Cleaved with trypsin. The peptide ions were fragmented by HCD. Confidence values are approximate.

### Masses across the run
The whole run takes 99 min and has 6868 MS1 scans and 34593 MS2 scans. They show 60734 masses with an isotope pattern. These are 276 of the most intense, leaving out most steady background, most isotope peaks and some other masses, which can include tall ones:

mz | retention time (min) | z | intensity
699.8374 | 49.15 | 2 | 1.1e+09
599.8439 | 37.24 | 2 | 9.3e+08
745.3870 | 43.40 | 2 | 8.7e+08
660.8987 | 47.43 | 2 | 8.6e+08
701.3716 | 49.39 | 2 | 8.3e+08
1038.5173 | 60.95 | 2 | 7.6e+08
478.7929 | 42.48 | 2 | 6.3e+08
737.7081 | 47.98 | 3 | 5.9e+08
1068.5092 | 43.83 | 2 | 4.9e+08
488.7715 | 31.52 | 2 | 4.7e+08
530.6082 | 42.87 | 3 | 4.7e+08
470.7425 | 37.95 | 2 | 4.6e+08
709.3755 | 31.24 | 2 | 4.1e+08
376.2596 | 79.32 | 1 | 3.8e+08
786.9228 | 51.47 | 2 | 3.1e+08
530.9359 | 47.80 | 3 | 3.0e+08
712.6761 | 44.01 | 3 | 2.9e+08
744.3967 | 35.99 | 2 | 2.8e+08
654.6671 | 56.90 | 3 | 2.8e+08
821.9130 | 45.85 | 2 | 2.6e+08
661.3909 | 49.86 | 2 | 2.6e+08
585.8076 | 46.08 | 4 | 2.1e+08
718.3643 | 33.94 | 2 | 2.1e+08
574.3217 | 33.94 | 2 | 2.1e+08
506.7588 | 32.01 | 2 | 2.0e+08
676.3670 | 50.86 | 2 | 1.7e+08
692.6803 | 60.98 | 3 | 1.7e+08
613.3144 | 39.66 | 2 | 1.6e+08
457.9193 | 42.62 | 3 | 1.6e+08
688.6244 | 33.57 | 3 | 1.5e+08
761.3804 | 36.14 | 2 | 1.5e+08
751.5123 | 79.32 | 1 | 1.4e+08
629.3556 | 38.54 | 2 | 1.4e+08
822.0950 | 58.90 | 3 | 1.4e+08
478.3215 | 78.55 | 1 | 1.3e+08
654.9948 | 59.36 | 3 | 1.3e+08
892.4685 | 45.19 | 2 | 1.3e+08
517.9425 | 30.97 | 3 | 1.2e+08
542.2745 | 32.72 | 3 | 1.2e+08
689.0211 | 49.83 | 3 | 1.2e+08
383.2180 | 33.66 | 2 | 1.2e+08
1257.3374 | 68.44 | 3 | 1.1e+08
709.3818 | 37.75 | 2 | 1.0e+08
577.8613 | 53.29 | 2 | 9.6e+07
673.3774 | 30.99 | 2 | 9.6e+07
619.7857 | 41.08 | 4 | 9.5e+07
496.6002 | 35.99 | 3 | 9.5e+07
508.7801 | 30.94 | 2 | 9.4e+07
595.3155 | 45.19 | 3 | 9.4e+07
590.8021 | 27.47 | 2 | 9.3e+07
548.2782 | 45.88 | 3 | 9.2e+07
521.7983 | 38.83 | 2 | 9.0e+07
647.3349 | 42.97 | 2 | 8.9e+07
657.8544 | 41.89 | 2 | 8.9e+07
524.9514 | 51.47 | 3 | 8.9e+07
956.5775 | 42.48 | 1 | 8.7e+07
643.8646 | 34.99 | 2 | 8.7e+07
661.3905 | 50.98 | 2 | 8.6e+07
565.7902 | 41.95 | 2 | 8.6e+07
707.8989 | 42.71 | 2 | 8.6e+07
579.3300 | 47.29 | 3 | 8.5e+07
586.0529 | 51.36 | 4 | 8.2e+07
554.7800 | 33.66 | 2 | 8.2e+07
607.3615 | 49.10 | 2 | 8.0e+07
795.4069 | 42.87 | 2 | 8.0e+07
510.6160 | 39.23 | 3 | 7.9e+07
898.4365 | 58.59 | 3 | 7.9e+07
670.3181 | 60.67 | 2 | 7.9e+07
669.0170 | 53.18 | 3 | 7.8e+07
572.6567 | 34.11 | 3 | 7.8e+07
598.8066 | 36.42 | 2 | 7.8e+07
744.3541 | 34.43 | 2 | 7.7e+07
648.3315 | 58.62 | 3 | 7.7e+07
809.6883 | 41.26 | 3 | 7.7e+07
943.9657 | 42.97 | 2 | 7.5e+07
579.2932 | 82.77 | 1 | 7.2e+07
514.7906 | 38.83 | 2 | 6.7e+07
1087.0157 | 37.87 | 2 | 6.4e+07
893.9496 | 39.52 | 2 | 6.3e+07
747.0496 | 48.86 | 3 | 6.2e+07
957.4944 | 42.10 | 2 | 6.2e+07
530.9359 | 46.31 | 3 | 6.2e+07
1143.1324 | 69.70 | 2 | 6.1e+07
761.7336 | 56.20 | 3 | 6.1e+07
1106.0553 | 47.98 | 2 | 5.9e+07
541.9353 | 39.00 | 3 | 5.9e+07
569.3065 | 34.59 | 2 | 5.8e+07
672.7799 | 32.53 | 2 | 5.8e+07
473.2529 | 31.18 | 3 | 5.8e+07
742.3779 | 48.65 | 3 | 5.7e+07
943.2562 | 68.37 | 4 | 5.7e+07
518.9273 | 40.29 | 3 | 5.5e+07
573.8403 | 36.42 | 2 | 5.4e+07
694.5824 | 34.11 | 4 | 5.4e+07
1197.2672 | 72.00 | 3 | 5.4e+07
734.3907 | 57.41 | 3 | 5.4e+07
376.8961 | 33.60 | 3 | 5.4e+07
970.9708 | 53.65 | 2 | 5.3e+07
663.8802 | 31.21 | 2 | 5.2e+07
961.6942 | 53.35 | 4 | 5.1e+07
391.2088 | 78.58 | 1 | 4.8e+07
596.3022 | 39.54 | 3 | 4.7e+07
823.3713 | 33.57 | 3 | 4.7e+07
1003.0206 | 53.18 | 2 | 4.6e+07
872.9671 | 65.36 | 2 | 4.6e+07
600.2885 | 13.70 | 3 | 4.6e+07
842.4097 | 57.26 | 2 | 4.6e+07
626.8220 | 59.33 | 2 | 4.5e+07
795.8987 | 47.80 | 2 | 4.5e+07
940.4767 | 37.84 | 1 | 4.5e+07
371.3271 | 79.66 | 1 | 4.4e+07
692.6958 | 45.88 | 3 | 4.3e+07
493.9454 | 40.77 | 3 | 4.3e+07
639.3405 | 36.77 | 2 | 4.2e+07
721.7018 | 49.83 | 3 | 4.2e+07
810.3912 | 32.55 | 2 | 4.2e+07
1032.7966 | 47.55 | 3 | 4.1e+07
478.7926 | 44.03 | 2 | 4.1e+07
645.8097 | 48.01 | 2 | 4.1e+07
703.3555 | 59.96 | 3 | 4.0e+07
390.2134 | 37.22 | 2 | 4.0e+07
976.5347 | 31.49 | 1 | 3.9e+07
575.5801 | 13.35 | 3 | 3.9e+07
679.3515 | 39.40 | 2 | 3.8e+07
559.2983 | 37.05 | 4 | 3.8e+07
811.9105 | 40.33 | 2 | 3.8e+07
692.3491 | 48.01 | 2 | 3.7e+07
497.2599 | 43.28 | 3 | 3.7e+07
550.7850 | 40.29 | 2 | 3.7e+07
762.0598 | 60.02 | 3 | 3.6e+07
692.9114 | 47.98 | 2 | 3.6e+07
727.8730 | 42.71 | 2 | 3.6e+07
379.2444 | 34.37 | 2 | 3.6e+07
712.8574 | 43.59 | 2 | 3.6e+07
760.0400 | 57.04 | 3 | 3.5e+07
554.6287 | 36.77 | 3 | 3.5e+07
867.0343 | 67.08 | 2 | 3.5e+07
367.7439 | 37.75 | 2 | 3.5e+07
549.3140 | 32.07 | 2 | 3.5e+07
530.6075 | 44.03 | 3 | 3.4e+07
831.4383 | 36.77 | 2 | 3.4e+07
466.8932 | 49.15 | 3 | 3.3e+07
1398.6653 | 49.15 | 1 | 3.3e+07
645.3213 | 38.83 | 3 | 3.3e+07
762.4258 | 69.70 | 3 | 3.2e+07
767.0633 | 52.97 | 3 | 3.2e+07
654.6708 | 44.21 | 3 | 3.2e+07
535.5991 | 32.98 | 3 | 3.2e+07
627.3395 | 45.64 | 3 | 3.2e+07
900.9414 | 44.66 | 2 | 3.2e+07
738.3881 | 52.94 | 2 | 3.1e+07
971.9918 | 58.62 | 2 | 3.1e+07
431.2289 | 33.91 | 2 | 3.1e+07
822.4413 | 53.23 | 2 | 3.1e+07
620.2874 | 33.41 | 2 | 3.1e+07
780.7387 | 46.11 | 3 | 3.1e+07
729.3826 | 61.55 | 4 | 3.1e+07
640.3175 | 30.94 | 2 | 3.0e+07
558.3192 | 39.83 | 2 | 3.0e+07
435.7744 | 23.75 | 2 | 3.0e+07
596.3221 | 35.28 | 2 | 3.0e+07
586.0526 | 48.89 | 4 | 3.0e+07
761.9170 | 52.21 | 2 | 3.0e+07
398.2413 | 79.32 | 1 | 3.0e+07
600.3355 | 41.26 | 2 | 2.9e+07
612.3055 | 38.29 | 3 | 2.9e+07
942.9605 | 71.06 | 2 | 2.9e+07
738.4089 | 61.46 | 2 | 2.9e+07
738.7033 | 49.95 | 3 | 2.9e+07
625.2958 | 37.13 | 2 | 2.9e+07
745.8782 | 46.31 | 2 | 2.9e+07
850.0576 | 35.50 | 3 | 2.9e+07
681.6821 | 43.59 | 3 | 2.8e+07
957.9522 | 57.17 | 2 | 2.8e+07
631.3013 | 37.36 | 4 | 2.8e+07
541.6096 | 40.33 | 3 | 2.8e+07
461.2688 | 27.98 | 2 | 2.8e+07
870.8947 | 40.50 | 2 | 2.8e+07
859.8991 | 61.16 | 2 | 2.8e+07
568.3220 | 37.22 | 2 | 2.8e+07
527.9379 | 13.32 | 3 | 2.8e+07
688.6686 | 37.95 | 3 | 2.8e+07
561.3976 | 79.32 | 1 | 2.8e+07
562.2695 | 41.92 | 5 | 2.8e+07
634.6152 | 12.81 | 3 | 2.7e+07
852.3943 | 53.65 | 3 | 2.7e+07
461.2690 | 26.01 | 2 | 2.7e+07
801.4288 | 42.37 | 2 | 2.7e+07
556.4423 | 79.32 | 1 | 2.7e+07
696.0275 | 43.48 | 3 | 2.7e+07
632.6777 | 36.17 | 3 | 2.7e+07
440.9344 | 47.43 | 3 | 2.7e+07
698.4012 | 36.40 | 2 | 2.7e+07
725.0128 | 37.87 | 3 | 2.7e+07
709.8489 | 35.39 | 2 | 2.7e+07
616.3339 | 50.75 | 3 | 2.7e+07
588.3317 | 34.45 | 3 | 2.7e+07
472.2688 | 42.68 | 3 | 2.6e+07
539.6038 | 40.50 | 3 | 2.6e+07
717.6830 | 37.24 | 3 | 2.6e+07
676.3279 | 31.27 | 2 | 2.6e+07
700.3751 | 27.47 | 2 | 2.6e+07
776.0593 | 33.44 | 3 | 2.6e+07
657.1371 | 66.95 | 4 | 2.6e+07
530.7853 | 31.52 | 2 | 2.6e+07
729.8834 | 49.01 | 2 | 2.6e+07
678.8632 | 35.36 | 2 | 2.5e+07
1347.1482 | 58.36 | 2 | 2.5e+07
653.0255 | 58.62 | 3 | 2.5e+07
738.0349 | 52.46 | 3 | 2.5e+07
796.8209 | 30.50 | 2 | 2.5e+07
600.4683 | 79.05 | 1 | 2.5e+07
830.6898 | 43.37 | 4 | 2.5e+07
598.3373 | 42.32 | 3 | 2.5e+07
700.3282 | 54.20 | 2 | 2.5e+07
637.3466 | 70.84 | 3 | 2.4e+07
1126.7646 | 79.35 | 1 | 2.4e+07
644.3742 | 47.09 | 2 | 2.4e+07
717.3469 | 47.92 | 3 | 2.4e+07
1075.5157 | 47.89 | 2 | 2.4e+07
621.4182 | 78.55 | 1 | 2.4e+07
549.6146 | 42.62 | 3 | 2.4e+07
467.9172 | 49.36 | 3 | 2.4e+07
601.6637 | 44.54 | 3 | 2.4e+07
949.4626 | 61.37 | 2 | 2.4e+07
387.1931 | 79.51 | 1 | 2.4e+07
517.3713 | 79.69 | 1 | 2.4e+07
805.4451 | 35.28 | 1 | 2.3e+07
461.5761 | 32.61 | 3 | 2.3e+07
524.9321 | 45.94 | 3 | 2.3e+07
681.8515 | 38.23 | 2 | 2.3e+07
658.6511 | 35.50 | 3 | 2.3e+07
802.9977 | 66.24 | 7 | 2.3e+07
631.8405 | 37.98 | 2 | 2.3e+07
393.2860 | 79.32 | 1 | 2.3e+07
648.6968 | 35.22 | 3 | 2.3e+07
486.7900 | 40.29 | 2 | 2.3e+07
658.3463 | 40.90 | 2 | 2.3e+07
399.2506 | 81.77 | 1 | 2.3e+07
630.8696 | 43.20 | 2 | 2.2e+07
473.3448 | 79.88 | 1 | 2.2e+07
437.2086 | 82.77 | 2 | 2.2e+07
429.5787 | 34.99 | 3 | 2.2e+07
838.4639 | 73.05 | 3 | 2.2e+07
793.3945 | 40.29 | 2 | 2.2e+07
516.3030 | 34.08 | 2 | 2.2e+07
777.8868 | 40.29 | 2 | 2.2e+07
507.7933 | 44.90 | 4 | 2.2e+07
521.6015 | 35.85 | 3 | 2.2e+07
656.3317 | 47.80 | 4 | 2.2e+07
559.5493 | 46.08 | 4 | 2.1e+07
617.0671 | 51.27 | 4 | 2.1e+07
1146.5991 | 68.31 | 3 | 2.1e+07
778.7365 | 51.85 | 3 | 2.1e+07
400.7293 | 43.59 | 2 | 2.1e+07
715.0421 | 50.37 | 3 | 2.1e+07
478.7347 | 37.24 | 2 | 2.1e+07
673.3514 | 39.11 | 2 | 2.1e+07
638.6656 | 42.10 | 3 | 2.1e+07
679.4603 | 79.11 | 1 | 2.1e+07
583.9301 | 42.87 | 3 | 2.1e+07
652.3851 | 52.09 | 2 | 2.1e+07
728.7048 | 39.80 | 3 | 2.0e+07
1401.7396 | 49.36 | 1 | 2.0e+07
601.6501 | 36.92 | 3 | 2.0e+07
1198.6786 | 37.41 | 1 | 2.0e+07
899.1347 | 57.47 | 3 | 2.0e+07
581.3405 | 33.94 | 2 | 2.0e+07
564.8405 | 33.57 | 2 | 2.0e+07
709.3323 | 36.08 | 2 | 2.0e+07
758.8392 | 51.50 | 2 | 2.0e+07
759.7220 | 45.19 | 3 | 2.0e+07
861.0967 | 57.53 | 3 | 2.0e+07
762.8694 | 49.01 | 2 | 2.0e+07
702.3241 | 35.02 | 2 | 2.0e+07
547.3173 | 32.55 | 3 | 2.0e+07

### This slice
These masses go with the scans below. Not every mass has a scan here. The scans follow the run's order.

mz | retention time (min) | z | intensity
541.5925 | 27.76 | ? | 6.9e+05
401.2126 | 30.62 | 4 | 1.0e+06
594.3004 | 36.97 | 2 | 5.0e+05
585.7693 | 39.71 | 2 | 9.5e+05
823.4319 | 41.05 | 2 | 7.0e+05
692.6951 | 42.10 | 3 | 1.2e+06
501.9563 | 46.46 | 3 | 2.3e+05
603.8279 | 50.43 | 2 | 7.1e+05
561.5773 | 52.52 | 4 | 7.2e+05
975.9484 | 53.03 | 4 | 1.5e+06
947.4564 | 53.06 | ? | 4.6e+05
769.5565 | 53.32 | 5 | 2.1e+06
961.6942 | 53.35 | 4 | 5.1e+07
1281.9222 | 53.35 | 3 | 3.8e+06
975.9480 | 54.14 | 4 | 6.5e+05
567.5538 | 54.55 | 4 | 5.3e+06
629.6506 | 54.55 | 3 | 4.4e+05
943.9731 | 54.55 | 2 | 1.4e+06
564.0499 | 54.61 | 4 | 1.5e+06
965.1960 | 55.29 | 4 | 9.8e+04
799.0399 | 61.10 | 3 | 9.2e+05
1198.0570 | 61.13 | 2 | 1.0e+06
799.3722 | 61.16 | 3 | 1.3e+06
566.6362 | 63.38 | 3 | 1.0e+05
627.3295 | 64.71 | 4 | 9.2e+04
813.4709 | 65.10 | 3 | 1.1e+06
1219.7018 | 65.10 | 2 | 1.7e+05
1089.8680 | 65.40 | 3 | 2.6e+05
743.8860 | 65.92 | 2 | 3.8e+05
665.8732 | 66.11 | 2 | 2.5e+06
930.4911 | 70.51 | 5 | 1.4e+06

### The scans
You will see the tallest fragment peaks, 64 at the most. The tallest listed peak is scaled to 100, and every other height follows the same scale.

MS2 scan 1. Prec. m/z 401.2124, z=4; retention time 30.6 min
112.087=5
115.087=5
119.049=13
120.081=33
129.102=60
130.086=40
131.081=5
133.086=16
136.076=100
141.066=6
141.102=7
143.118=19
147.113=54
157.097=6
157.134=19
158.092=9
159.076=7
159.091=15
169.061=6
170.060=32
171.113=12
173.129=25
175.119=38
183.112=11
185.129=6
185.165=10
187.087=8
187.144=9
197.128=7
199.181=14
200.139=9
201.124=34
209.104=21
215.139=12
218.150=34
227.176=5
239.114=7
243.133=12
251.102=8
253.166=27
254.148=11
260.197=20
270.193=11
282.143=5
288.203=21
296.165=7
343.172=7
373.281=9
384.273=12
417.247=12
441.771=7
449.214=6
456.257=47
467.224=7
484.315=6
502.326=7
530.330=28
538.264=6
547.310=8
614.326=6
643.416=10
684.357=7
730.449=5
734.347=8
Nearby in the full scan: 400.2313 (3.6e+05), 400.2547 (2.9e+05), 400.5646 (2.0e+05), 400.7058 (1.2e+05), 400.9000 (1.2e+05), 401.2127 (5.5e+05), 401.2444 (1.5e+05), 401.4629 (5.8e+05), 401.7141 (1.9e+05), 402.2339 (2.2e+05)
Labelled peaks:
147.113	y1 +K
218.150	y2 +A
547.310	y5 +TLD
270.193	b2 +LR
456.257	b4 +AD
734.347	b6 +YD
129.102	y1-H2O
130.086	y1-NH3
200.139	y2-H2O
201.124	y2-NH3
253.166	b2-NH3
343.172	int. RAD
467.224	int. HTLD
112.087	immonium R-NH3
136.076	immonium Y
Rank 1: LRADYDIAHTLDAK (99%)

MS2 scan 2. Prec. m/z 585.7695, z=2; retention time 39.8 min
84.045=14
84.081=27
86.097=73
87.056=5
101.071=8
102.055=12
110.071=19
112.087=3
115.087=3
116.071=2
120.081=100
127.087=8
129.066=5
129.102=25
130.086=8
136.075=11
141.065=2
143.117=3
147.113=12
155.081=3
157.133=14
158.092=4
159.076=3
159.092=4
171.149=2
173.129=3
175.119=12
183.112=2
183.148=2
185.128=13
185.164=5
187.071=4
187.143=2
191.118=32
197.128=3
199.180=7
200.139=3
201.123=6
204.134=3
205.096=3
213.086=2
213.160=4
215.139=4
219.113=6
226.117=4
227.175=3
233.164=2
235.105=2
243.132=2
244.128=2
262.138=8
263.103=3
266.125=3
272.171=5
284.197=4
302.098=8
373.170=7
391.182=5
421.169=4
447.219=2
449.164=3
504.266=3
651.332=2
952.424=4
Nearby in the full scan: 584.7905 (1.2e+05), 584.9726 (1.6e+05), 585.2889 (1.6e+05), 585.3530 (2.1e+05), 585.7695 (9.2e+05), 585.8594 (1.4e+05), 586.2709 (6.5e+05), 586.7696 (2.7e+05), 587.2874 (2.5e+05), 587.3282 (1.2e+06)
Labelled peaks:
147.113	y1 +K
262.138	y2 +D
391.182	y3 +E
504.266	y4 +L
651.332	y5 +F
952.424	y8 +GED
219.113	b2 +AF
129.102	y1-H2O
130.086	y1-NH3
244.128	y2-H2O
373.170	y3-H2O
191.118	a2
159.076	int. GE-CO
187.071	int. GE
205.096	int. FG
215.139	int. LE-CO
243.132	int. LE
263.103	int. DF
302.098	int. GED
449.164	int. FGED
84.045	immonium E-H2O
84.081	immonium K-NH3
86.097	immonium L/I
102.055	immonium E
120.081	immonium F
Rank 1: AFGEDFLEDK (99%)

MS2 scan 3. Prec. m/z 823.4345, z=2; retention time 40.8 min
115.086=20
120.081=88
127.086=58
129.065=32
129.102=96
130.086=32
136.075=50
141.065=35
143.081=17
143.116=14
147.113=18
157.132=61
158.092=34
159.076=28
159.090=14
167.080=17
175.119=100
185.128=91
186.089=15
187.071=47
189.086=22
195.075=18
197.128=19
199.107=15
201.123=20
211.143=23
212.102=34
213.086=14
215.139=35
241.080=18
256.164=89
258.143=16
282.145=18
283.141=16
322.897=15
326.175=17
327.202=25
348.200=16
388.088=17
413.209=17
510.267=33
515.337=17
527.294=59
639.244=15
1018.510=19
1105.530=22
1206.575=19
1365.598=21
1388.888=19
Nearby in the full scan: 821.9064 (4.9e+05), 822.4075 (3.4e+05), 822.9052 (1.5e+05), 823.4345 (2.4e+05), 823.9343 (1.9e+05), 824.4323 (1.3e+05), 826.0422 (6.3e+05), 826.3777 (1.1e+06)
Labelled peaks:
175.119	y1 +R
527.294	y5
1105.530	y10
1206.575	y11 +T
185.128	b2 +AI
256.164	b3 +A
327.202	b4 +A
158.092	y1-NH3
510.267	y5-NH3
157.132	a2
115.086	int. AA-CO
141.065	int. SA-H2O
143.081	int. AA
159.076	int. SA
189.086	int. TS
197.128	int. LT-H2O
215.139	int. LT
282.145	int. PPS
120.081	immonium F
Rank 1: AIAALTSSFEQPPSAR (99%)

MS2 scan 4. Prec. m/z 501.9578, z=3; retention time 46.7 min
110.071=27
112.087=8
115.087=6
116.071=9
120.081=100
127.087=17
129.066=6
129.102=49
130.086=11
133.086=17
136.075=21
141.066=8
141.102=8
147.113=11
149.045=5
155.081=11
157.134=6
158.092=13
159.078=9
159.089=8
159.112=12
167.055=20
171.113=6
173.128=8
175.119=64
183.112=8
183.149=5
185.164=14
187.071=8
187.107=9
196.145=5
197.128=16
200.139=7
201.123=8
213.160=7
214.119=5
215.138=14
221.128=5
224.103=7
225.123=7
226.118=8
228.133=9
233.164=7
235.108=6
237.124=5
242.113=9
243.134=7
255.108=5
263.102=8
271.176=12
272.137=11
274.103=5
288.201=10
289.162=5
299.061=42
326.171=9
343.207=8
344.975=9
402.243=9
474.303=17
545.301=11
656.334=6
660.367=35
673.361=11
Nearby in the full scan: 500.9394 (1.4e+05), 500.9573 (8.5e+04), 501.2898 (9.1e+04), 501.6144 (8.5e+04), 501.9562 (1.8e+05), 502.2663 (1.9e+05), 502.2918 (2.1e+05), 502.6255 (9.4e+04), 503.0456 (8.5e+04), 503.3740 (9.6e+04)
Labelled peaks:
175.119	y1 +R
288.201	y2 +I
474.303	y4 +SV
660.367	b6
158.092	y1-NH3
271.176	y2-NH3
228.133	int. VGA
274.103	int. GES
112.087	immonium R-NH3
120.081	immonium F
Rank 1: LKDFVGAIGESVIR (90%)

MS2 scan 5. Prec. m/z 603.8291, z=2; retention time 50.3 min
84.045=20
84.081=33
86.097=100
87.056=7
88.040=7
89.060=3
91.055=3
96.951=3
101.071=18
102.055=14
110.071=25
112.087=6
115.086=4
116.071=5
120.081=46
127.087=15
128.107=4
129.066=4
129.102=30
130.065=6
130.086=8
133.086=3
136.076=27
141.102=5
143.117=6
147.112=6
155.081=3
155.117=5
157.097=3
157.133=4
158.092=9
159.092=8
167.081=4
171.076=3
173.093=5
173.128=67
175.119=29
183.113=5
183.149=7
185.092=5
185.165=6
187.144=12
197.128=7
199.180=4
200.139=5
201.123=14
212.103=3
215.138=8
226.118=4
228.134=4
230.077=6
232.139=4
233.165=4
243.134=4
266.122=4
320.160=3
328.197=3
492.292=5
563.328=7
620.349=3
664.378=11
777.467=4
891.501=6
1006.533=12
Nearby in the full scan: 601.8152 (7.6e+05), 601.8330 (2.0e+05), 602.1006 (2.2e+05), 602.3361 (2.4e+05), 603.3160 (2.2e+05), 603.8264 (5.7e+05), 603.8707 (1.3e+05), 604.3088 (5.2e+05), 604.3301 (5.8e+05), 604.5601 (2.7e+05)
Labelled peaks:
175.119	y1 +R
232.139	y2 +G
492.292	y4 +FL
563.328	y5 +A
664.378	y6 +T
777.467	y7 +L
891.501	y8 +N
1006.533	y9 +D
201.123	b2 +TV
158.092	y1-NH3
328.197	y3-NH3
183.113	b2-H2O
173.128	a2
155.081	int. TA-H2O
173.093	int. TA
187.144	int. LT-CO
197.128	int. LT-H2O
200.139	int. NL-CO
215.138	int. LT
228.134	int. NL
230.077	int. DN
320.160	int. TAF
86.097	immonium L/I
87.056	immonium N
88.040	immonium D
112.087	immonium R-NH3
120.081	immonium F
Rank 1: TVDNLTAFLGR (99%)

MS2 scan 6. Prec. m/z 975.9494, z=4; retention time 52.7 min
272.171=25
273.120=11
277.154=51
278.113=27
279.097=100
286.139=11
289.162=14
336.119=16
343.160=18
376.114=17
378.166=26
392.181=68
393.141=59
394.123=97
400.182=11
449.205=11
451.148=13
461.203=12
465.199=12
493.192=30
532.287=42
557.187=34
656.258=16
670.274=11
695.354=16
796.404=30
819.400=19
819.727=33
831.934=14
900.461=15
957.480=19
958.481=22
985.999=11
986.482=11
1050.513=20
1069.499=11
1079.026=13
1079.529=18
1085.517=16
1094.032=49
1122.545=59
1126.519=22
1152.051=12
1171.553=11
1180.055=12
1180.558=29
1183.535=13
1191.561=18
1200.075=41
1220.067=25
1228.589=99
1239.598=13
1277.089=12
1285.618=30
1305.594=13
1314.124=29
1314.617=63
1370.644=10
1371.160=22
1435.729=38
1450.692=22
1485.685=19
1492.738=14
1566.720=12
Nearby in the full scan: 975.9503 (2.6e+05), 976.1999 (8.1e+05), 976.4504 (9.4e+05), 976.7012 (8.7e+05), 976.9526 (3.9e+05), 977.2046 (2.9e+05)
Labelled peaks:
272.171	y2 +PR
532.287	y4 +PY
695.354	y5 +Y
796.404	y6 +T
1069.499	y9 +GSE
1126.519	y10 +G
1239.598	y11 +L
1435.729	y13 +PV
831.934	y15 2+ +AR
900.461	y16 2+ +H
957.480	y17 2+ +N
1050.513	y18 2+ +E[Carbamidomethyl]
1079.026	y19 2+ +G
1122.545	y20 2+ +S
1180.055	y21 2+ +D
1228.589	y22 2+ +P
819.400	y22 3+
1285.618	y23 2+ +N
1314.124	y24 2+ +G
1370.644	y25 2+ +L
1566.720	y28 2+ +YND
277.154	b2 +IY
392.181	b3 +D
670.274	b5 +YD
1171.553	y21-NH3 2+
1220.067	y22-NH3 2+
1277.089	y23-NH3 2+
1305.594	y24-NH3 2+
278.113	int. YN
279.097	int. YD
286.139	int. DLG
343.160	int. NDL
378.166	int. YDV
393.141	int. YND
394.123	int. DYD
400.182	int. NDLG
493.192	int. DYDV
557.187	int. YDYD
1079.529	y19 2+ isotope
1180.558	y21 2+ isotope
1314.617	y24 2+ isotope
Rank 1: IYDYDVYNDLGNPDSGE[Carbamidomethyl]NHARPVLGGSETYPYPR (45%); or IYDYDVYNDLGNPDSGENH[Carbamidomethyl]ARPVLGGSETYPYPR (15%); or IYDYDVYNDLGNPD[Carbamidomethyl]SGENHARPVLGGSETYPYPR (10%); or other (30%)
The site of the modification is ambiguous.

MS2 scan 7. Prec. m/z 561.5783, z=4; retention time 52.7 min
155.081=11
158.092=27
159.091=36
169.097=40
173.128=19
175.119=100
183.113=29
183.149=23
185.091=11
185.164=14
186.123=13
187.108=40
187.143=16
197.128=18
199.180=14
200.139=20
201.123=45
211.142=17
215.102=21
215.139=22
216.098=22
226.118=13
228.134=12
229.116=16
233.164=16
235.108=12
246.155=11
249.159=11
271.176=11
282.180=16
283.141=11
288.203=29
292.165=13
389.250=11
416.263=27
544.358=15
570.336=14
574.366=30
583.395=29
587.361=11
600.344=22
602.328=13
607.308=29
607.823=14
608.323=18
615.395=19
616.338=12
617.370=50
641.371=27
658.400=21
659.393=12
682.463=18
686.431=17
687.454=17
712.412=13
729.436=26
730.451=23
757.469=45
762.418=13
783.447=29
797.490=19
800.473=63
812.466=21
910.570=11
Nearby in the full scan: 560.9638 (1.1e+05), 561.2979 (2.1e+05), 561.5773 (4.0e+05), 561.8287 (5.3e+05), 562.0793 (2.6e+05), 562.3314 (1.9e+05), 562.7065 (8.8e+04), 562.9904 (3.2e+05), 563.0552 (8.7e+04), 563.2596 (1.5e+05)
Labelled peaks:
175.119	y1 +R
288.203	y2 +I
416.263	y3 +Q
587.361	y4 +K[Carbamyl]
658.400	y5 +A
729.436	y6 +A
800.473	y7 +A
292.165	b2 +KY
607.308	b5 +SEV
616.338	b11 2+
158.092	y1-NH3
271.176	y2-NH3
570.336	y4-NH3
641.371	y5-NH3
712.412	y6-NH3
783.447	y7-NH3
607.823	b11-NH3 2+
282.180	int. PAL
608.323	b11-NH3 2+ isotope
Rank 1: KYSEVKPALTNLVAAAK[Carbamyl]QIR (90%)

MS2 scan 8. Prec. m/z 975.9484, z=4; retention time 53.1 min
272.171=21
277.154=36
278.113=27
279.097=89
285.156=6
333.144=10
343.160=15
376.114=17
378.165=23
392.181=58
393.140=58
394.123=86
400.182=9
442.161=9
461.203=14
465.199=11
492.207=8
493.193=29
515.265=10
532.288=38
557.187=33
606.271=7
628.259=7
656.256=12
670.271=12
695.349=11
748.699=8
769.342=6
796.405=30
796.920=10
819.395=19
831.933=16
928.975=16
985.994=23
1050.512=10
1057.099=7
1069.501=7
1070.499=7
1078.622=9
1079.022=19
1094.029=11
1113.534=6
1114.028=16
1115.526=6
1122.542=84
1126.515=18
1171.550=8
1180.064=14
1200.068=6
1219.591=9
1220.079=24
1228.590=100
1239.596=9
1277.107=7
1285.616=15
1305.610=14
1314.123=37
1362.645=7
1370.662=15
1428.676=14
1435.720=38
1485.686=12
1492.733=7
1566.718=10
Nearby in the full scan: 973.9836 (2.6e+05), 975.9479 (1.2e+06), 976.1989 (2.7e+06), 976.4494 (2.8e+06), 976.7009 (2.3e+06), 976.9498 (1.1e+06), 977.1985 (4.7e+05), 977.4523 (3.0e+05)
Labelled peaks:
272.171	y2 +PR
532.288	y4 +PY
695.349	y5 +Y
796.405	y6 +T
1069.501	y9 +GSE
1126.515	y10 +G
1239.596	y11 +L
1435.720	y13 +PV
831.933	y15 2+ +AR
928.975	y16 2+ +H[Carbamidomethyl]
985.994	y17 2+ +N
1050.512	y18 2+ +E
1079.022	y19 2+ +G
1122.542	y20 2+ +S
748.699	y20 3+
1180.064	y21 2+ +D
1228.590	y22 2+ +P
819.395	y22 3+
1285.616	y23 2+ +N
1314.123	y24 2+ +G
1370.662	y25 2+ +L
1566.718	y28 2+ +YND
277.154	b2 +IY
392.181	b3 +D
670.271	b5 +YD
769.342	b6 +V
515.265	y4-NH3
1070.499	y19-NH3 2+
1113.534	y20-H2O 2+
1114.028	y20-NH3 2+
1171.550	y21-NH3 2+
1219.591	y22-H2O 2+
1220.079	y22-NH3 2+
1277.107	y23-NH3 2+
1305.610	y24-NH3 2+
278.113	int. YN
279.097	int. YD
285.156	int. LGN
343.160	int. NDL
378.165	int. YDV
393.140	int. YND
394.123	int. DYD
400.182	int. NDLG
442.161	int. YDY
492.207	int. DVYN
493.193	int. DYDV
557.187	int. YDYD
Rank 1: IYDYDVYNDLGNPDSGENH[Carbamidomethyl]ARPVLGGSETYPYPR (90%)

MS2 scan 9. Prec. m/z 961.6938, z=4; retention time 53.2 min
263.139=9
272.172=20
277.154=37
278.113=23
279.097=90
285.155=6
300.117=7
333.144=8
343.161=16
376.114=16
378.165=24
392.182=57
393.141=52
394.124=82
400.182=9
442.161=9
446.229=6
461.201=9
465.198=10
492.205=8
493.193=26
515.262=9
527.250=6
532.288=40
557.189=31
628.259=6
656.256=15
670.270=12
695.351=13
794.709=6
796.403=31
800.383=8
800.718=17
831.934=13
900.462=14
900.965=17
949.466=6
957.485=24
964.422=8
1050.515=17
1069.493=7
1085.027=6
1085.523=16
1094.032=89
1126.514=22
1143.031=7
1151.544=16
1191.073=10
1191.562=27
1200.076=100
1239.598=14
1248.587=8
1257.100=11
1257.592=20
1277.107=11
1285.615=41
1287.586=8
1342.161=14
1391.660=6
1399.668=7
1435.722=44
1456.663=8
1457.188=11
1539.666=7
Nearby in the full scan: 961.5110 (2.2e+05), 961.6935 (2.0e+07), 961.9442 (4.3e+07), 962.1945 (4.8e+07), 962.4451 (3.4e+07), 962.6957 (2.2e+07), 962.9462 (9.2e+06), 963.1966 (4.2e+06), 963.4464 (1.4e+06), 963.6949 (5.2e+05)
Relative to scan 8, this peptide measures about 57.02 Da lighter. The peaks in common include that scan's y4, y5, y6, y9, y10, y11, y13 and y15 2+. Shifted by that mass, divided by the ion's charge: scan 8's y16 2+ to 900.462, y17 2+ to 957.485, y19 2+ to 1050.515, y20 2+ to 1094.032, y21 2+ to 1151.544.
Labelled peaks:
272.172	y2 +PR
532.288	y4 +PY
695.351	y5 +Y
796.403	y6 +T
1069.493	y9 +GSE
1126.514	y10 +G
1239.598	y11 +L
1435.722	y13 +PV
831.934	y15 2+ +AR
900.462	y16 2+ +H
957.485	y17 2+ +N
1050.515	y19 2+ +GE
1094.032	y20 2+ +S
1151.544	y21 2+ +D
1200.076	y22 2+ +P
800.383	y22 3+
1257.100	y23 2+ +N
1285.615	y24 2+ +G
1399.668	y26 2+ +DL
277.154	b2 +IY
392.182	b3 +D
670.270	b5 +YD
515.262	y4-NH3
1085.027	y20-H2O 2+
1085.523	y20-NH3 2+
1143.031	y21-NH3 2+
1191.073	y22-H2O 2+
1191.562	y22-NH3 2+
1248.587	y23-NH3 2+
263.139	int. VY
278.113	int. YN
279.097	int. YD
285.155	int. LGN
300.117	int. PDS
343.161	int. NDL
378.165	int. YDV
393.141	int. YND
394.124	int. DYD
400.182	int. NDLG
442.161	int. YDY
492.205	int. DVYN
493.193	int. DYDV
557.189	int. YDYD
800.718	y22 3+ isotope
900.965	y16 2+ isotope
1257.592	y23 2+ isotope
Rank 1: IYDYDVYNDLGNPDSGENHARPVLGGSETYPYPR (99%)

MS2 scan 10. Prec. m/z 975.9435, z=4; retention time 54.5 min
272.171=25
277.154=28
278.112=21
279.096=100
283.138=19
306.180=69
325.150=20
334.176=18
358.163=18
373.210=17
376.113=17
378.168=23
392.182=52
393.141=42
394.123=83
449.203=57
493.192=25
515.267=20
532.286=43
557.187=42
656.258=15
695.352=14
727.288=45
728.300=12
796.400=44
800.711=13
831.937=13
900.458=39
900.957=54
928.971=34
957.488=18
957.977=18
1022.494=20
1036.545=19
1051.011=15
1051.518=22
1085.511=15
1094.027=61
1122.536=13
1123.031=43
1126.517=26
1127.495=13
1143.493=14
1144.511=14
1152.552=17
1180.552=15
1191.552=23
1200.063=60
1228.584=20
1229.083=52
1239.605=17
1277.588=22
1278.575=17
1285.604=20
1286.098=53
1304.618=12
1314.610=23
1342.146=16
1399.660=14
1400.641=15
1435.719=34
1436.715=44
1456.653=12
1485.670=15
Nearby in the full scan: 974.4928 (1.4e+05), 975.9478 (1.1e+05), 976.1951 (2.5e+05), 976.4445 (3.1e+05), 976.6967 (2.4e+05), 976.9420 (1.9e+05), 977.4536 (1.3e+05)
Labelled peaks:
272.171	y2 +PR
532.286	y4 +PY
695.352	y5 +Y
796.400	y6 +T
1126.517	y10
1239.605	y11 +L
1435.719	y13 +PV
831.937	y15 2+ +AR
900.458	y16 2+ +H
957.488	y17 2+ +N
1094.027	y20 2+ +SGE
1200.063	y22 2+ +PD
1285.604	y24 2+ +GN
1342.146	y25 2+ +L
1399.660	y26 2+ +D
1456.653	y27 2+ +N
334.176	b2 +[Carbamidomethyl]-IY
449.203	b3 +D
727.288	b5 +YD
515.267	y4-NH3
1085.511	y20-NH3 2+
1191.552	y22-NH3 2+
306.180	a2
378.168	int. YDV
393.141	int. YND
394.123	int. DYD
493.192	int. DYDV
557.187	int. YDYD
900.957	y16 2+ isotope
1286.098	y24 2+ isotope
1436.715	y13 isotope
Rank 1: [Carbamidomethyl]-IYDYDVYNDLGNPDSGENHARPVLGGSETYPYPR (30%); or other (70%)

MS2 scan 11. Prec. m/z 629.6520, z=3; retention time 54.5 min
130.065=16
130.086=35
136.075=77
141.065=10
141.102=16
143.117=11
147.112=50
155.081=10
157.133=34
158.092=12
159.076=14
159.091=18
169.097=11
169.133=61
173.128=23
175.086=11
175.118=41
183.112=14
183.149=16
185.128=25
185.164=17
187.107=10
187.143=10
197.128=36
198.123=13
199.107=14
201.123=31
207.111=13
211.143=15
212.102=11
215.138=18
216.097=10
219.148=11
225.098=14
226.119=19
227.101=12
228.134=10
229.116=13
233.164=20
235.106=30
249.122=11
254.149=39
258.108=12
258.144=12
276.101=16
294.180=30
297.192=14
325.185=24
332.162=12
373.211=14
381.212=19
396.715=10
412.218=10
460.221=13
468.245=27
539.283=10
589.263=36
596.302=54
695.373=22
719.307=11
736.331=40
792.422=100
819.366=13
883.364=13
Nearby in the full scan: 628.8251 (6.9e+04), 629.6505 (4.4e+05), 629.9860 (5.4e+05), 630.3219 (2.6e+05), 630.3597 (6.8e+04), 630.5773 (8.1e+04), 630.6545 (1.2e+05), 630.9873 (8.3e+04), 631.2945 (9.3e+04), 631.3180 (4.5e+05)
Labelled peaks:
147.112	y1 +K
294.180	y2 +F
381.212	y3 +S
468.245	y4 +S
539.283	y5 +A
596.302	y6 +G
695.373	y7 +V
792.422	y8 +P
396.715	y8 2+
185.128	b2 +LA
332.162	b3 +M[Oxidation]
460.221	b4 +Q
589.263	b5 +E
736.331	b6 +F
883.364	b7 +M[Oxidation]
130.086	y1-NH3
719.307	b6-NH3
819.366	b7-CH4SO
157.133	a2
216.097	int. GAS
228.134	int. VGA
254.149	int. PVG
325.185	int. PVGA
412.218	int. PVGAS
Rank 1: LAM[Oxidation]QEFM[Oxidation]VLPVGASSFK (99%)

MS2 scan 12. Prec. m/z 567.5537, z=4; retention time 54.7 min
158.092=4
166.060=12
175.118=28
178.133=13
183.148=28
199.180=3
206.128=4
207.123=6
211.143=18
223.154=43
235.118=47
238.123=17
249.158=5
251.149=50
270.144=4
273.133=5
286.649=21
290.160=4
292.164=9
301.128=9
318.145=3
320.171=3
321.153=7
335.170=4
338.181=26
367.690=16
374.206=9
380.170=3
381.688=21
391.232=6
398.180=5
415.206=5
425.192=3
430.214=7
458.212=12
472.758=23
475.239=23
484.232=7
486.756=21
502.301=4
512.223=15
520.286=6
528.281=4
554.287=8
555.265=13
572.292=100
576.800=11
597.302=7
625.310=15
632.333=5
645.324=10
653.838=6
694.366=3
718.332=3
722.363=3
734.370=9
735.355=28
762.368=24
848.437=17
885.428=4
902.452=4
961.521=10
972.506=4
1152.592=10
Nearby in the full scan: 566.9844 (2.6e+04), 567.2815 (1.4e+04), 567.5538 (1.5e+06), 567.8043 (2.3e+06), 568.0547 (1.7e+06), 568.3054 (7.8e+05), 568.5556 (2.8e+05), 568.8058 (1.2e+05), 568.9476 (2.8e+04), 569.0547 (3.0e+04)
Labelled peaks:
175.118	y1 +R
475.239	y3 +HY
238.123	y3 2+
572.292	y4 +P
286.649	y4 2+
735.355	y5 +Y
848.437	y6 +L
961.521	y7 +L
251.149	b2 +HL
338.181	b3 +S
320.171	b8 3+
653.838	b10 2+ +YK[Carbamidomethyl]
158.092	y1-NH3
321.153	y2-NH3
458.212	y3-NH3
555.265	y4-NH3
718.332	y5-NH3
645.324	b10-NH3 2+
223.154	a2
183.148	int. PI-CO
207.123	int. HP-CO
211.143	int. PI
235.118	int. HP
273.133	int. HY-CO
301.128	int. HY
374.206	int. PIY
398.180	int. YPH
Rank 1: HLSC[Carbamidomethyl]LHPIYK[Carbamidomethyl]LLYPHYR (35%); or HLSC[Carbamidomethyl]LH[Carbamidomethyl]PIYKLLYPHYR (25%); or [Carbamidomethyl]-HLSC[Carbamidomethyl]LHPIYKLLYPHYR (10%); or other (30%)
The site of the modification is ambiguous.

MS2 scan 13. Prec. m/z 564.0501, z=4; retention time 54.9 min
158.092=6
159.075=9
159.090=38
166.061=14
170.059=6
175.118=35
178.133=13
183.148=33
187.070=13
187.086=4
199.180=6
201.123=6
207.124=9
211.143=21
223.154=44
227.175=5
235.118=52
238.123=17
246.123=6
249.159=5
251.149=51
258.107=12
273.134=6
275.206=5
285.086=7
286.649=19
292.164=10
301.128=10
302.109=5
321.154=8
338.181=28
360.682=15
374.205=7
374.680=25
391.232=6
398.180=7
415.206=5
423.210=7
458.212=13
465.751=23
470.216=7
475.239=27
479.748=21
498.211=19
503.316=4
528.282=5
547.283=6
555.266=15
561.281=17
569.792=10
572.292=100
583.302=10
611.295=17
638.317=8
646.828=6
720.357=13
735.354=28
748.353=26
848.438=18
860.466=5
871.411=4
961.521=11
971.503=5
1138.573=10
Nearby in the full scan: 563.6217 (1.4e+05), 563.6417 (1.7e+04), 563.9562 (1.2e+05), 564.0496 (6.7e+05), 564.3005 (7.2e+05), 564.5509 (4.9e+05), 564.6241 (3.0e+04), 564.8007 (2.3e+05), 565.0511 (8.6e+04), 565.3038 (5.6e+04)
Labelled peaks: nothing assigned
Rank 1: unknown

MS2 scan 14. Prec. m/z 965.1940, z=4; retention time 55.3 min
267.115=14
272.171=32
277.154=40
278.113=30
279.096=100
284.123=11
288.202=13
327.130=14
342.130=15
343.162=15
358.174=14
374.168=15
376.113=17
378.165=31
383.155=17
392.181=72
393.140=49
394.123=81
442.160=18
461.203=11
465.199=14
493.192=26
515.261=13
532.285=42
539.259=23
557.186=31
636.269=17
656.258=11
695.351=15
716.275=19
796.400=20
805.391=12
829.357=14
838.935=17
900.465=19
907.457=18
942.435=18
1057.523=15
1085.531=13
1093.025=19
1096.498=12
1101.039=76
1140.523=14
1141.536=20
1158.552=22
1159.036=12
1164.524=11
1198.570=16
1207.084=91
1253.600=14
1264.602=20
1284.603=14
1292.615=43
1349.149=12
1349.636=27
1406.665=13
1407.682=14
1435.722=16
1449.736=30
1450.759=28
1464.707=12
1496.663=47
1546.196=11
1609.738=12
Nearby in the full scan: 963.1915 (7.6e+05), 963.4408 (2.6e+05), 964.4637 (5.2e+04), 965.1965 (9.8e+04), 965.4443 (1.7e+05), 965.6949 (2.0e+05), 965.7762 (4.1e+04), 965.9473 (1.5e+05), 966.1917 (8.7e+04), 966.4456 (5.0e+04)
Against scan 9, the neutral mass is about 14.00 Da heavier. Recurring here: scan 9's b2, b3, y2, y4, y5 and y6. Shifted by that mass, divided by the ion's charge: that scan's y10 to 1140.523, y11 to 1253.600, y13 to 1449.736, y15 2+ to 838.935, y19 2+ to 1057.523.
Labelled peaks:
272.171	y2 +PR
532.285	y4 +PY
695.351	y5 +Y
796.400	y6 +T
1140.523	y10
1253.600	y11 +L
1449.736	y13 +PV
838.935	y15 2+ +AR
1057.523	y19 2+
1101.039	y20 2+ +S
1158.552	y21 2+ +D
1207.084	y22 2+ +P
1292.615	y24 2+ +GN
1349.149	y25 2+ +L
1406.665	y26 2+ +D
277.154	b2 +IY
392.181	b3 +D
515.261	y4-NH3
1198.570	y22-NH3 2+
374.168	b3-H2O
278.113	int. YN
279.096	int. YD
327.130	int. NPD
343.162	int. NDL
358.174	int. PYP
378.165	int. YDV
393.140	int. YND
394.123	int. DYD
442.160	int. YDY
493.192	int. DYDV
557.186	int. YDYD
Rank 1: IYDYDVYNDLGNPDSGENHARPVLGGSE[Methyl]TYPYPR (85%); or other (15%)

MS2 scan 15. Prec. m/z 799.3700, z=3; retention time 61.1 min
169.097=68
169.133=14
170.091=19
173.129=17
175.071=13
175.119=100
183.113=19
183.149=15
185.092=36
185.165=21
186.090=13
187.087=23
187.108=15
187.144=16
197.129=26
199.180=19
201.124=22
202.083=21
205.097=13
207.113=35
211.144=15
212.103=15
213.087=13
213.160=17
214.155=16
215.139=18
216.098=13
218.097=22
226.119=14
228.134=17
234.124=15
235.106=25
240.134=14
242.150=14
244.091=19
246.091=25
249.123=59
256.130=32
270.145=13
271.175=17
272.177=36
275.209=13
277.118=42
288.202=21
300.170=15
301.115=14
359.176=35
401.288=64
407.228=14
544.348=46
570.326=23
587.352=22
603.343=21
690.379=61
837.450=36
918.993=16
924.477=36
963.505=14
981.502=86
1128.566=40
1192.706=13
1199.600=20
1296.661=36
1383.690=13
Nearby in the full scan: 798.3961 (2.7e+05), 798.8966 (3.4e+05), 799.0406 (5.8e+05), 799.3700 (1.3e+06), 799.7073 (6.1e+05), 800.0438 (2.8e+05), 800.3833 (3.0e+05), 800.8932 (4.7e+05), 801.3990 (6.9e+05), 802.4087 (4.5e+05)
Labelled peaks:
175.119	y1 +R
288.202	y2 +L
401.288	y3 +L
603.343	y5 +SD
690.379	y6 +S
837.450	y7 +F
924.477	y8 +S
981.502	y9 +G
1128.566	y10 +F
1199.600	y11 +A
1296.661	y12 +P
1383.690	y13 +S
277.118	b2 +FE
271.175	y2-NH3
249.123	a2
169.097	int. PA
175.071	int. SS
185.092	int. SP
187.108	int. SV
205.097	int. FG
207.113	int. SF-CO
235.106	int. SF
256.130	int. SPA
Rank 1: FESSSSN[Deamidated]SSVSPAFGSFSSDLLR (70%); or FESSSSNSSVSPAFGSFSSDLLR with an M+1 precursor (20%)
Deamidation and a 13C precursor both add about 1 Da.

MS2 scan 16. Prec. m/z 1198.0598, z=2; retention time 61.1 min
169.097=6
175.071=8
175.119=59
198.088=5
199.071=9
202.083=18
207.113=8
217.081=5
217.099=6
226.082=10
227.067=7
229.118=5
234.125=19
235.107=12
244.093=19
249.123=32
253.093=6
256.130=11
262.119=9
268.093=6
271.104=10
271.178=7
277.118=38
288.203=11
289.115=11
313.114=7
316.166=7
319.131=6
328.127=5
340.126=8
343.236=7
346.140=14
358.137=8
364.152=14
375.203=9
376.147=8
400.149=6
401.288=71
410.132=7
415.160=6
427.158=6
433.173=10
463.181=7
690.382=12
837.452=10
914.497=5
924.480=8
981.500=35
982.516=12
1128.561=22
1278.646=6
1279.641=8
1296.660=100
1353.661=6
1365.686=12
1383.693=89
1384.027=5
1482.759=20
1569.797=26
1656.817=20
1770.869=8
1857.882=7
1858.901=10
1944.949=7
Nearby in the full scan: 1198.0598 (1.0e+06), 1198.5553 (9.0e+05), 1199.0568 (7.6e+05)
Labelled peaks:
175.119	y1 +R
288.203	y2 +L
401.288	y3 +L
690.382	y6 +SSD
837.452	y7 +F
924.480	y8 +S
981.500	y9 +G
1128.561	y10 +F
1296.660	y12 +PA
1383.693	y13 +S
1482.759	y14 +V
1569.797	y15 +S
1656.817	y16 +S
1770.869	y17 +N
1857.882	y18 +S
1944.949	y19 +S
277.118	b2 +FE
364.152	b3 +S
271.178	y2-NH3
1278.646	y12-H2O
1279.641	y12-NH3
1365.686	y13-H2O
346.140	b3-H2O
433.173	b4-H2O
249.123	a2
169.097	int. PA
175.071	int. SS
199.071	int. ES-H2O
202.083	int. SN
207.113	int. SF-CO
217.081	int. ES
217.099	int. SF-H2O
229.118	int. DL
235.107	int. SF
256.130	int. SPA
271.104	int. SSN-H2O
289.115	int. SSN
316.166	int. PAF
376.147	int. SSSN
1858.901	y18 isotope
Rank 1: FESSSSNSSVSPAFGSFSSDLLR (99%)

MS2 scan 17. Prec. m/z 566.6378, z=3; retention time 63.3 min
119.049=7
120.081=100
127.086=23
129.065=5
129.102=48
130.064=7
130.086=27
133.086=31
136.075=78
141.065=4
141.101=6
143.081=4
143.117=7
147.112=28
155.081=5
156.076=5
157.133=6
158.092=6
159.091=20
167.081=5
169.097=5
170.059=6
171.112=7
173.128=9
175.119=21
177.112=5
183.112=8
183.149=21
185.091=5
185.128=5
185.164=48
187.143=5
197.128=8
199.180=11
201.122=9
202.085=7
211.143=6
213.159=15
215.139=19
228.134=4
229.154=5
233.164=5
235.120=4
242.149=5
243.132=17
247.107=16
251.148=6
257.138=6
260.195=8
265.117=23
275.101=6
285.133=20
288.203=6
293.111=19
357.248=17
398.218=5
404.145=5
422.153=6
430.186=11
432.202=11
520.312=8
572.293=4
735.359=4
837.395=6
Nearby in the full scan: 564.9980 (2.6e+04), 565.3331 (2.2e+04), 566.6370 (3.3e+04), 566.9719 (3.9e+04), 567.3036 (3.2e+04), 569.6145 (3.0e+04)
Labelled peaks:
147.112	y1 +K
260.195	y2 +I
357.248	y3 +P
520.312	y4 +Y
213.159	b2 +VL
129.102	y1-H2O
130.086	y1-NH3
185.164	a2
398.218	int. LFH
404.145	int. EYE-H2O
422.153	int. EYE
432.202	int. FHF
120.081	immonium F
136.075	immonium Y
Rank 1: VLEYELFHFYPIK (90%)

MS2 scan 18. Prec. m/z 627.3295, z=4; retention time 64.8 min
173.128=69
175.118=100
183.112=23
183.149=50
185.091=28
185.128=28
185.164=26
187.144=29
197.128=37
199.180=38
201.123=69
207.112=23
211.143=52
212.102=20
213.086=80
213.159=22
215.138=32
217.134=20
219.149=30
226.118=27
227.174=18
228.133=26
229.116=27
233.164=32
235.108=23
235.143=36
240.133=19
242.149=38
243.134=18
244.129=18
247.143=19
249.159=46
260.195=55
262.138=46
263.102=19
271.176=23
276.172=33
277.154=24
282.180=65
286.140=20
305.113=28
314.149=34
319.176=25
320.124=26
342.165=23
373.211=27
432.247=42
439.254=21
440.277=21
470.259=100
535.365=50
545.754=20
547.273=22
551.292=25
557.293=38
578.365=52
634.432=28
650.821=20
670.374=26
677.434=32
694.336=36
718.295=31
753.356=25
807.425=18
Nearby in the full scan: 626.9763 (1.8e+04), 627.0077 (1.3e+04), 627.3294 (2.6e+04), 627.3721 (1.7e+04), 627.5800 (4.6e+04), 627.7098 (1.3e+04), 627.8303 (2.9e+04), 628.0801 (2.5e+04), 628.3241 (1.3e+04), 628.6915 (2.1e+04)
Labelled peaks:
260.195	y2 +LK
578.365	y4 +FK[Carbamyl]
677.434	y5 +V
282.180	b3 +APL
Rank 1: APLIDNPDFKDDPDLYVFK[Carbamyl]LK (30%); or other (70%)

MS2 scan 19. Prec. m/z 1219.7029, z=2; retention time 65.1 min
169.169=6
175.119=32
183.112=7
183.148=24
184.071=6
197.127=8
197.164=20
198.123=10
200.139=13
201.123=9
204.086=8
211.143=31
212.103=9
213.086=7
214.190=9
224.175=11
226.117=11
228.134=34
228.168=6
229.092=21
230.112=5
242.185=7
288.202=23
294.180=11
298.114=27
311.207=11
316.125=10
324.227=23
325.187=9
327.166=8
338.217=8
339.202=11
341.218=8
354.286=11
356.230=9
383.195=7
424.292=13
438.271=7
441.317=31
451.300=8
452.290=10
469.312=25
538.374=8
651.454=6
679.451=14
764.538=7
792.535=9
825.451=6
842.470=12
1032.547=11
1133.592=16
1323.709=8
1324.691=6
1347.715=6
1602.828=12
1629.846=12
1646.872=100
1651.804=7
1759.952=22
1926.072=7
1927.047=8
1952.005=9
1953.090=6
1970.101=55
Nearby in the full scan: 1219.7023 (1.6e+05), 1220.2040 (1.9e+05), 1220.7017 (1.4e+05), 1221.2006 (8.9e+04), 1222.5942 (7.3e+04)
Labelled peaks:
175.119	y1 +R
288.202	y2 +L
842.470	y7
1133.592	y10 +GSF
1347.715	y12 +TI
1646.872	y15 +PTT
1759.952	y16 +L
1970.101	y18 +PI
242.185	b2 +KL
356.230	b3 +N
469.312	b4 +L
679.451	b6 +PI
792.535	b7 +L
825.451	y7-NH3
1629.846	y15-NH3
224.175	b2-H2O
338.217	b3-H2O
339.202	b3-NH3
451.300	b4-H2O
452.290	b4-NH3
214.190	a2
441.317	a4
651.454	a6
764.538	a7
183.112	int. TV-H2O
183.148	int. LP-CO
198.123	int. PQ-CO
200.139	int. LN-CO
201.123	int. TV
211.143	int. LP
212.103	int. QT-H2O
226.117	int. PQ
228.134	int. LN
230.112	int. QT
324.227	int. LPI
325.187	int. NLP
327.166	int. PQT
341.218	int. LNL
438.271	int. LNLP
Rank 1: KLNLPILPTTTIGSFPQTVELR (90%)

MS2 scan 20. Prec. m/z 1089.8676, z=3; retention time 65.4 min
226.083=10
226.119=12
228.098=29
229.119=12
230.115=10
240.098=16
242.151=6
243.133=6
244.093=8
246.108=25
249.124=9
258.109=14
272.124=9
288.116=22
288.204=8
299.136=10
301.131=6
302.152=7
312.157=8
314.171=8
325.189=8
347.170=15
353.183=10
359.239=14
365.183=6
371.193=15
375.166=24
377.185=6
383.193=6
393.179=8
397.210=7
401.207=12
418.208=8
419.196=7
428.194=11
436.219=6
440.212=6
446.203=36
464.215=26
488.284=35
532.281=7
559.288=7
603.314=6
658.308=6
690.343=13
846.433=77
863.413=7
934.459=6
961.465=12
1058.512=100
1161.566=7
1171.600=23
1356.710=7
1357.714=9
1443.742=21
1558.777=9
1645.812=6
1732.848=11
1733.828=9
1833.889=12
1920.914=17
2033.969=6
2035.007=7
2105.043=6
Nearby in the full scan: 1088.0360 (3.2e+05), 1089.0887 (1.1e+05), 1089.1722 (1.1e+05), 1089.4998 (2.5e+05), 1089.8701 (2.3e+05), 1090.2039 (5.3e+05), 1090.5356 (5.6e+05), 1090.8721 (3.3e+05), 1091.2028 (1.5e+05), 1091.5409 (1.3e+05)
Labelled peaks:
288.204	y2 +LR
359.239	y3 +A
488.284	y4 +E
603.314	y5 +D
690.343	y6 +S
846.433	y8 +GV
961.465	y9 +D
1058.512	y10 +P
1171.600	y11 +L
1356.710	y13 +GK
1443.742	y14 +S
1558.777	y15 +D
1645.812	y16 +S
1732.848	y17 +S
1833.889	y18 +T
1920.914	y19 +S
2105.043	y21 +AL
246.108	b3 +SGT
393.179	b4 +F
464.215	b5 +A
228.098	b3-H2O
375.166	b4-H2O
446.203	b5-H2O
559.288	b6-H2O
365.183	a4
436.219	a5
230.115	int. EQ-CO
240.098	int. EQ-H2O
242.151	int. QL
243.133	int. IE
249.124	int. TF
258.109	int. EQ
272.124	int. DGV
314.171	int. AIE
353.183	int. IEQ-H2O
371.193	int. IEQ
377.185	int. GTFA
383.193	int. LPDG
401.207	int. LSEA
1357.714	y13 isotope
Rank 1: SGTFAIEQLSEALSTSSDSGKLPDGVSDEALR (99%)

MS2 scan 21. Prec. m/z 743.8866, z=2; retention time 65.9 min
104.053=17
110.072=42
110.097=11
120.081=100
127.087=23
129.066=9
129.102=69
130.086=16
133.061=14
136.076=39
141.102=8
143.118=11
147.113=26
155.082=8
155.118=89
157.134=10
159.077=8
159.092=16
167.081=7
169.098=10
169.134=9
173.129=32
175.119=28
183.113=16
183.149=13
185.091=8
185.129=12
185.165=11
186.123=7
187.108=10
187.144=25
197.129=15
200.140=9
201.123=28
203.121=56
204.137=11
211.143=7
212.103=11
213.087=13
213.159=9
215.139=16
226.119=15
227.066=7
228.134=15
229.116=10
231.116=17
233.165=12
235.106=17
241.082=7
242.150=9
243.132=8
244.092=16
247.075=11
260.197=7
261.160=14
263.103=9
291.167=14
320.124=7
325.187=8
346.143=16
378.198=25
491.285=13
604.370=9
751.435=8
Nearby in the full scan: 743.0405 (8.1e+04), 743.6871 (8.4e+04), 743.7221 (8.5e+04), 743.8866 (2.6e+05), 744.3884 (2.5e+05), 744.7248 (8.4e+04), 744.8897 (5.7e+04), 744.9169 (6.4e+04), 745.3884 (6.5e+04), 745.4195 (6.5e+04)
Labelled peaks:
147.113	y1 +K
204.137	y2 +G
291.167	y3 +S
378.198	y4 +S
491.285	y5 +L
604.370	y6 +L
751.435	y7 +F
231.116	b2 +VM
346.143	b3 +D
129.102	y1-H2O
130.086	y1-NH3
186.123	y2-H2O
187.108	y2-NH3
203.121	a2
320.124	int. DFG
104.053	immonium M
120.081	immonium F
Rank 1: VMDFGSVFLLSSGK (99%)

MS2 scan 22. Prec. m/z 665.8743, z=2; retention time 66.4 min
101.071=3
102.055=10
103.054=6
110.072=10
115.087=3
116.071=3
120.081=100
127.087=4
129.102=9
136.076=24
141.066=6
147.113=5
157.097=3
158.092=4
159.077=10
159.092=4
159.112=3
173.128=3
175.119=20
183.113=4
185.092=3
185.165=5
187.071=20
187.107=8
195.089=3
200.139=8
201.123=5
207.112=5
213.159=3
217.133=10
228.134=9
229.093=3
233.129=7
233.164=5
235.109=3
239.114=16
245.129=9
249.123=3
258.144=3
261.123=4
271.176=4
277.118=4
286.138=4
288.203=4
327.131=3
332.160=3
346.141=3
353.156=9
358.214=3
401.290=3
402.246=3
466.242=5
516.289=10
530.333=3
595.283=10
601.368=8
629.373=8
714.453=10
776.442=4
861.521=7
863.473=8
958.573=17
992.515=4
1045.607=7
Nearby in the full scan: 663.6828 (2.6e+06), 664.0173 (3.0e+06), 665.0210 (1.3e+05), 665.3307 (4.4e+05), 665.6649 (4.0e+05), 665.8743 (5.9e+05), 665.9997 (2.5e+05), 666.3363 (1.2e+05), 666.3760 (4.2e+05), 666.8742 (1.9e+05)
Labelled peaks:
175.119	y1 +R
288.203	y2 +L
401.290	y3 +L
530.333	y4 +E
601.368	y5 +A
714.453	y6 +L
861.521	y7 +F
958.573	y8 +P
1045.607	y9 +S
187.071	b2 +GE
286.138	b3 +V
158.092	y1-NH3
271.176	y2-NH3
159.077	a2
258.144	a3
157.097	int. SP-CO
159.112	int. VS-CO
185.092	int. SP
187.107	int. VS
217.133	int. PF-CO
245.129	int. PF
332.160	int. SPF
358.214	int. PFL
102.055	immonium E
120.081	immonium F
Rank 1: GEVSPFLAELLR (99%)
Likely also present: THNLEPYFESFINNLR (3+, m/z 665.33): b2 239.114, b3 353.156, y3 402.246, b4 466.242, y4 516.289, b5 595.283, y5 629.373, y6 776.442, y7 863.473, y8 992.515

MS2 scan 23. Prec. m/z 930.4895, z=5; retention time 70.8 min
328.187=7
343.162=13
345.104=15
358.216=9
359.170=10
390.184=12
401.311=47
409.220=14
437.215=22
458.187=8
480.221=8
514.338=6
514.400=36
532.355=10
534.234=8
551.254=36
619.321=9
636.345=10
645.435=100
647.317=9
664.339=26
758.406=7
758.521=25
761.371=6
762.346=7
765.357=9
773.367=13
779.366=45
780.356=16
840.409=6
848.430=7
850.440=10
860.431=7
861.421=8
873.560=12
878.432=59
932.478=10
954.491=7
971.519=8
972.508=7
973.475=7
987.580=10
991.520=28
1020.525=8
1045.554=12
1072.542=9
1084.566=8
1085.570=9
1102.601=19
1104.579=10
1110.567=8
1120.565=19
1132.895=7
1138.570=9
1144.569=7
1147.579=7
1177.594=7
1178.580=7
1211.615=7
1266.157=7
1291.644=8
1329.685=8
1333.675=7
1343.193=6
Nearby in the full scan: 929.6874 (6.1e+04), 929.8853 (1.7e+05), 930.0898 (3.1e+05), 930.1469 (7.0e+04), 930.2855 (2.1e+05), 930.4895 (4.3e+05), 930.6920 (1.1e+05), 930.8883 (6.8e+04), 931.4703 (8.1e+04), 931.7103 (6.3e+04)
Labelled peaks: nothing assigned
Rank 1: unassigned

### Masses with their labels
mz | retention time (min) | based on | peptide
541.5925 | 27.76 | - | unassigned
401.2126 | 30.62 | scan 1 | LRADYDIAHTLDAK
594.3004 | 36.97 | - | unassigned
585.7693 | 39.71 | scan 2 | AFGEDFLEDK
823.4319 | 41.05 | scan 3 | AIAALTSSFEQPPSAR
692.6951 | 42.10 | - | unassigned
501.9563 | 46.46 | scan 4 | LKDFVGAIGESVIR
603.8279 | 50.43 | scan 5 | TVDNLTAFLGR
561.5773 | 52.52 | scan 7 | KYSEVKPALTNLVAAAK[Carbamyl]QIR
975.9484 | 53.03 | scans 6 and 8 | IYDYDVYNDLGNPDSGENH[Carbamidomethyl]ARPVLGGSETYPYPR
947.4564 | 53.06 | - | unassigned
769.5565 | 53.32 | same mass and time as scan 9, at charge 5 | IYDYDVYNDLGNPDSGENHARPVLGGSETYPYPR
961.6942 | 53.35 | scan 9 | IYDYDVYNDLGNPDSGENHARPVLGGSETYPYPR
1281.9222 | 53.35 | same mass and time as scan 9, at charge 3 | IYDYDVYNDLGNPDSGENHARPVLGGSETYPYPR
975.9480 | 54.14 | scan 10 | [Carbamidomethyl]-IYDYDVYNDLGNPDSGENHARPVLGGSETYPYPR (only a guess)
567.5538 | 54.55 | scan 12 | HLSC[Carbamidomethyl]LHPIYK[Carbamidomethyl]LLYPHYR (only a guess)
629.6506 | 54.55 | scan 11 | LAM[Oxidation]QEFM[Oxidation]VLPVGASSFK
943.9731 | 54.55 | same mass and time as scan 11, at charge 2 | LAM[Oxidation]QEFM[Oxidation]VLPVGASSFK
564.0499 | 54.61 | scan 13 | unassigned
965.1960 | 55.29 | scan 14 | IYDYDVYNDLGNPDSGENHARPVLGGSE[Methyl]TYPYPR
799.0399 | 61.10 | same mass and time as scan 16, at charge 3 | FESSSSNSSVSPAFGSFSSDLLR
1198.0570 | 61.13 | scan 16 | FESSSSNSSVSPAFGSFSSDLLR
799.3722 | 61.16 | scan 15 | FESSSSN[Deamidated]SSVSPAFGSFSSDLLR (uncertain)
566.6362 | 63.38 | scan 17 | VLEYELFHFYPIK
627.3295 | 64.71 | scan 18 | APLIDNPDFKDDPDLYVFK[Carbamyl]LK (only a guess)
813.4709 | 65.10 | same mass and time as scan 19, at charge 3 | KLNLPILPTTTIGSFPQTVELR
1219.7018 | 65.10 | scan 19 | KLNLPILPTTTIGSFPQTVELR
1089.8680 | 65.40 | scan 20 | SGTFAIEQLSEALSTSSDSGKLPDGVSDEALR
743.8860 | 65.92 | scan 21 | VMDFGSVFLLSSGK
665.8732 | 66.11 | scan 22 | GEVSPFLAELLR
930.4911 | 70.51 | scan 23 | unassigned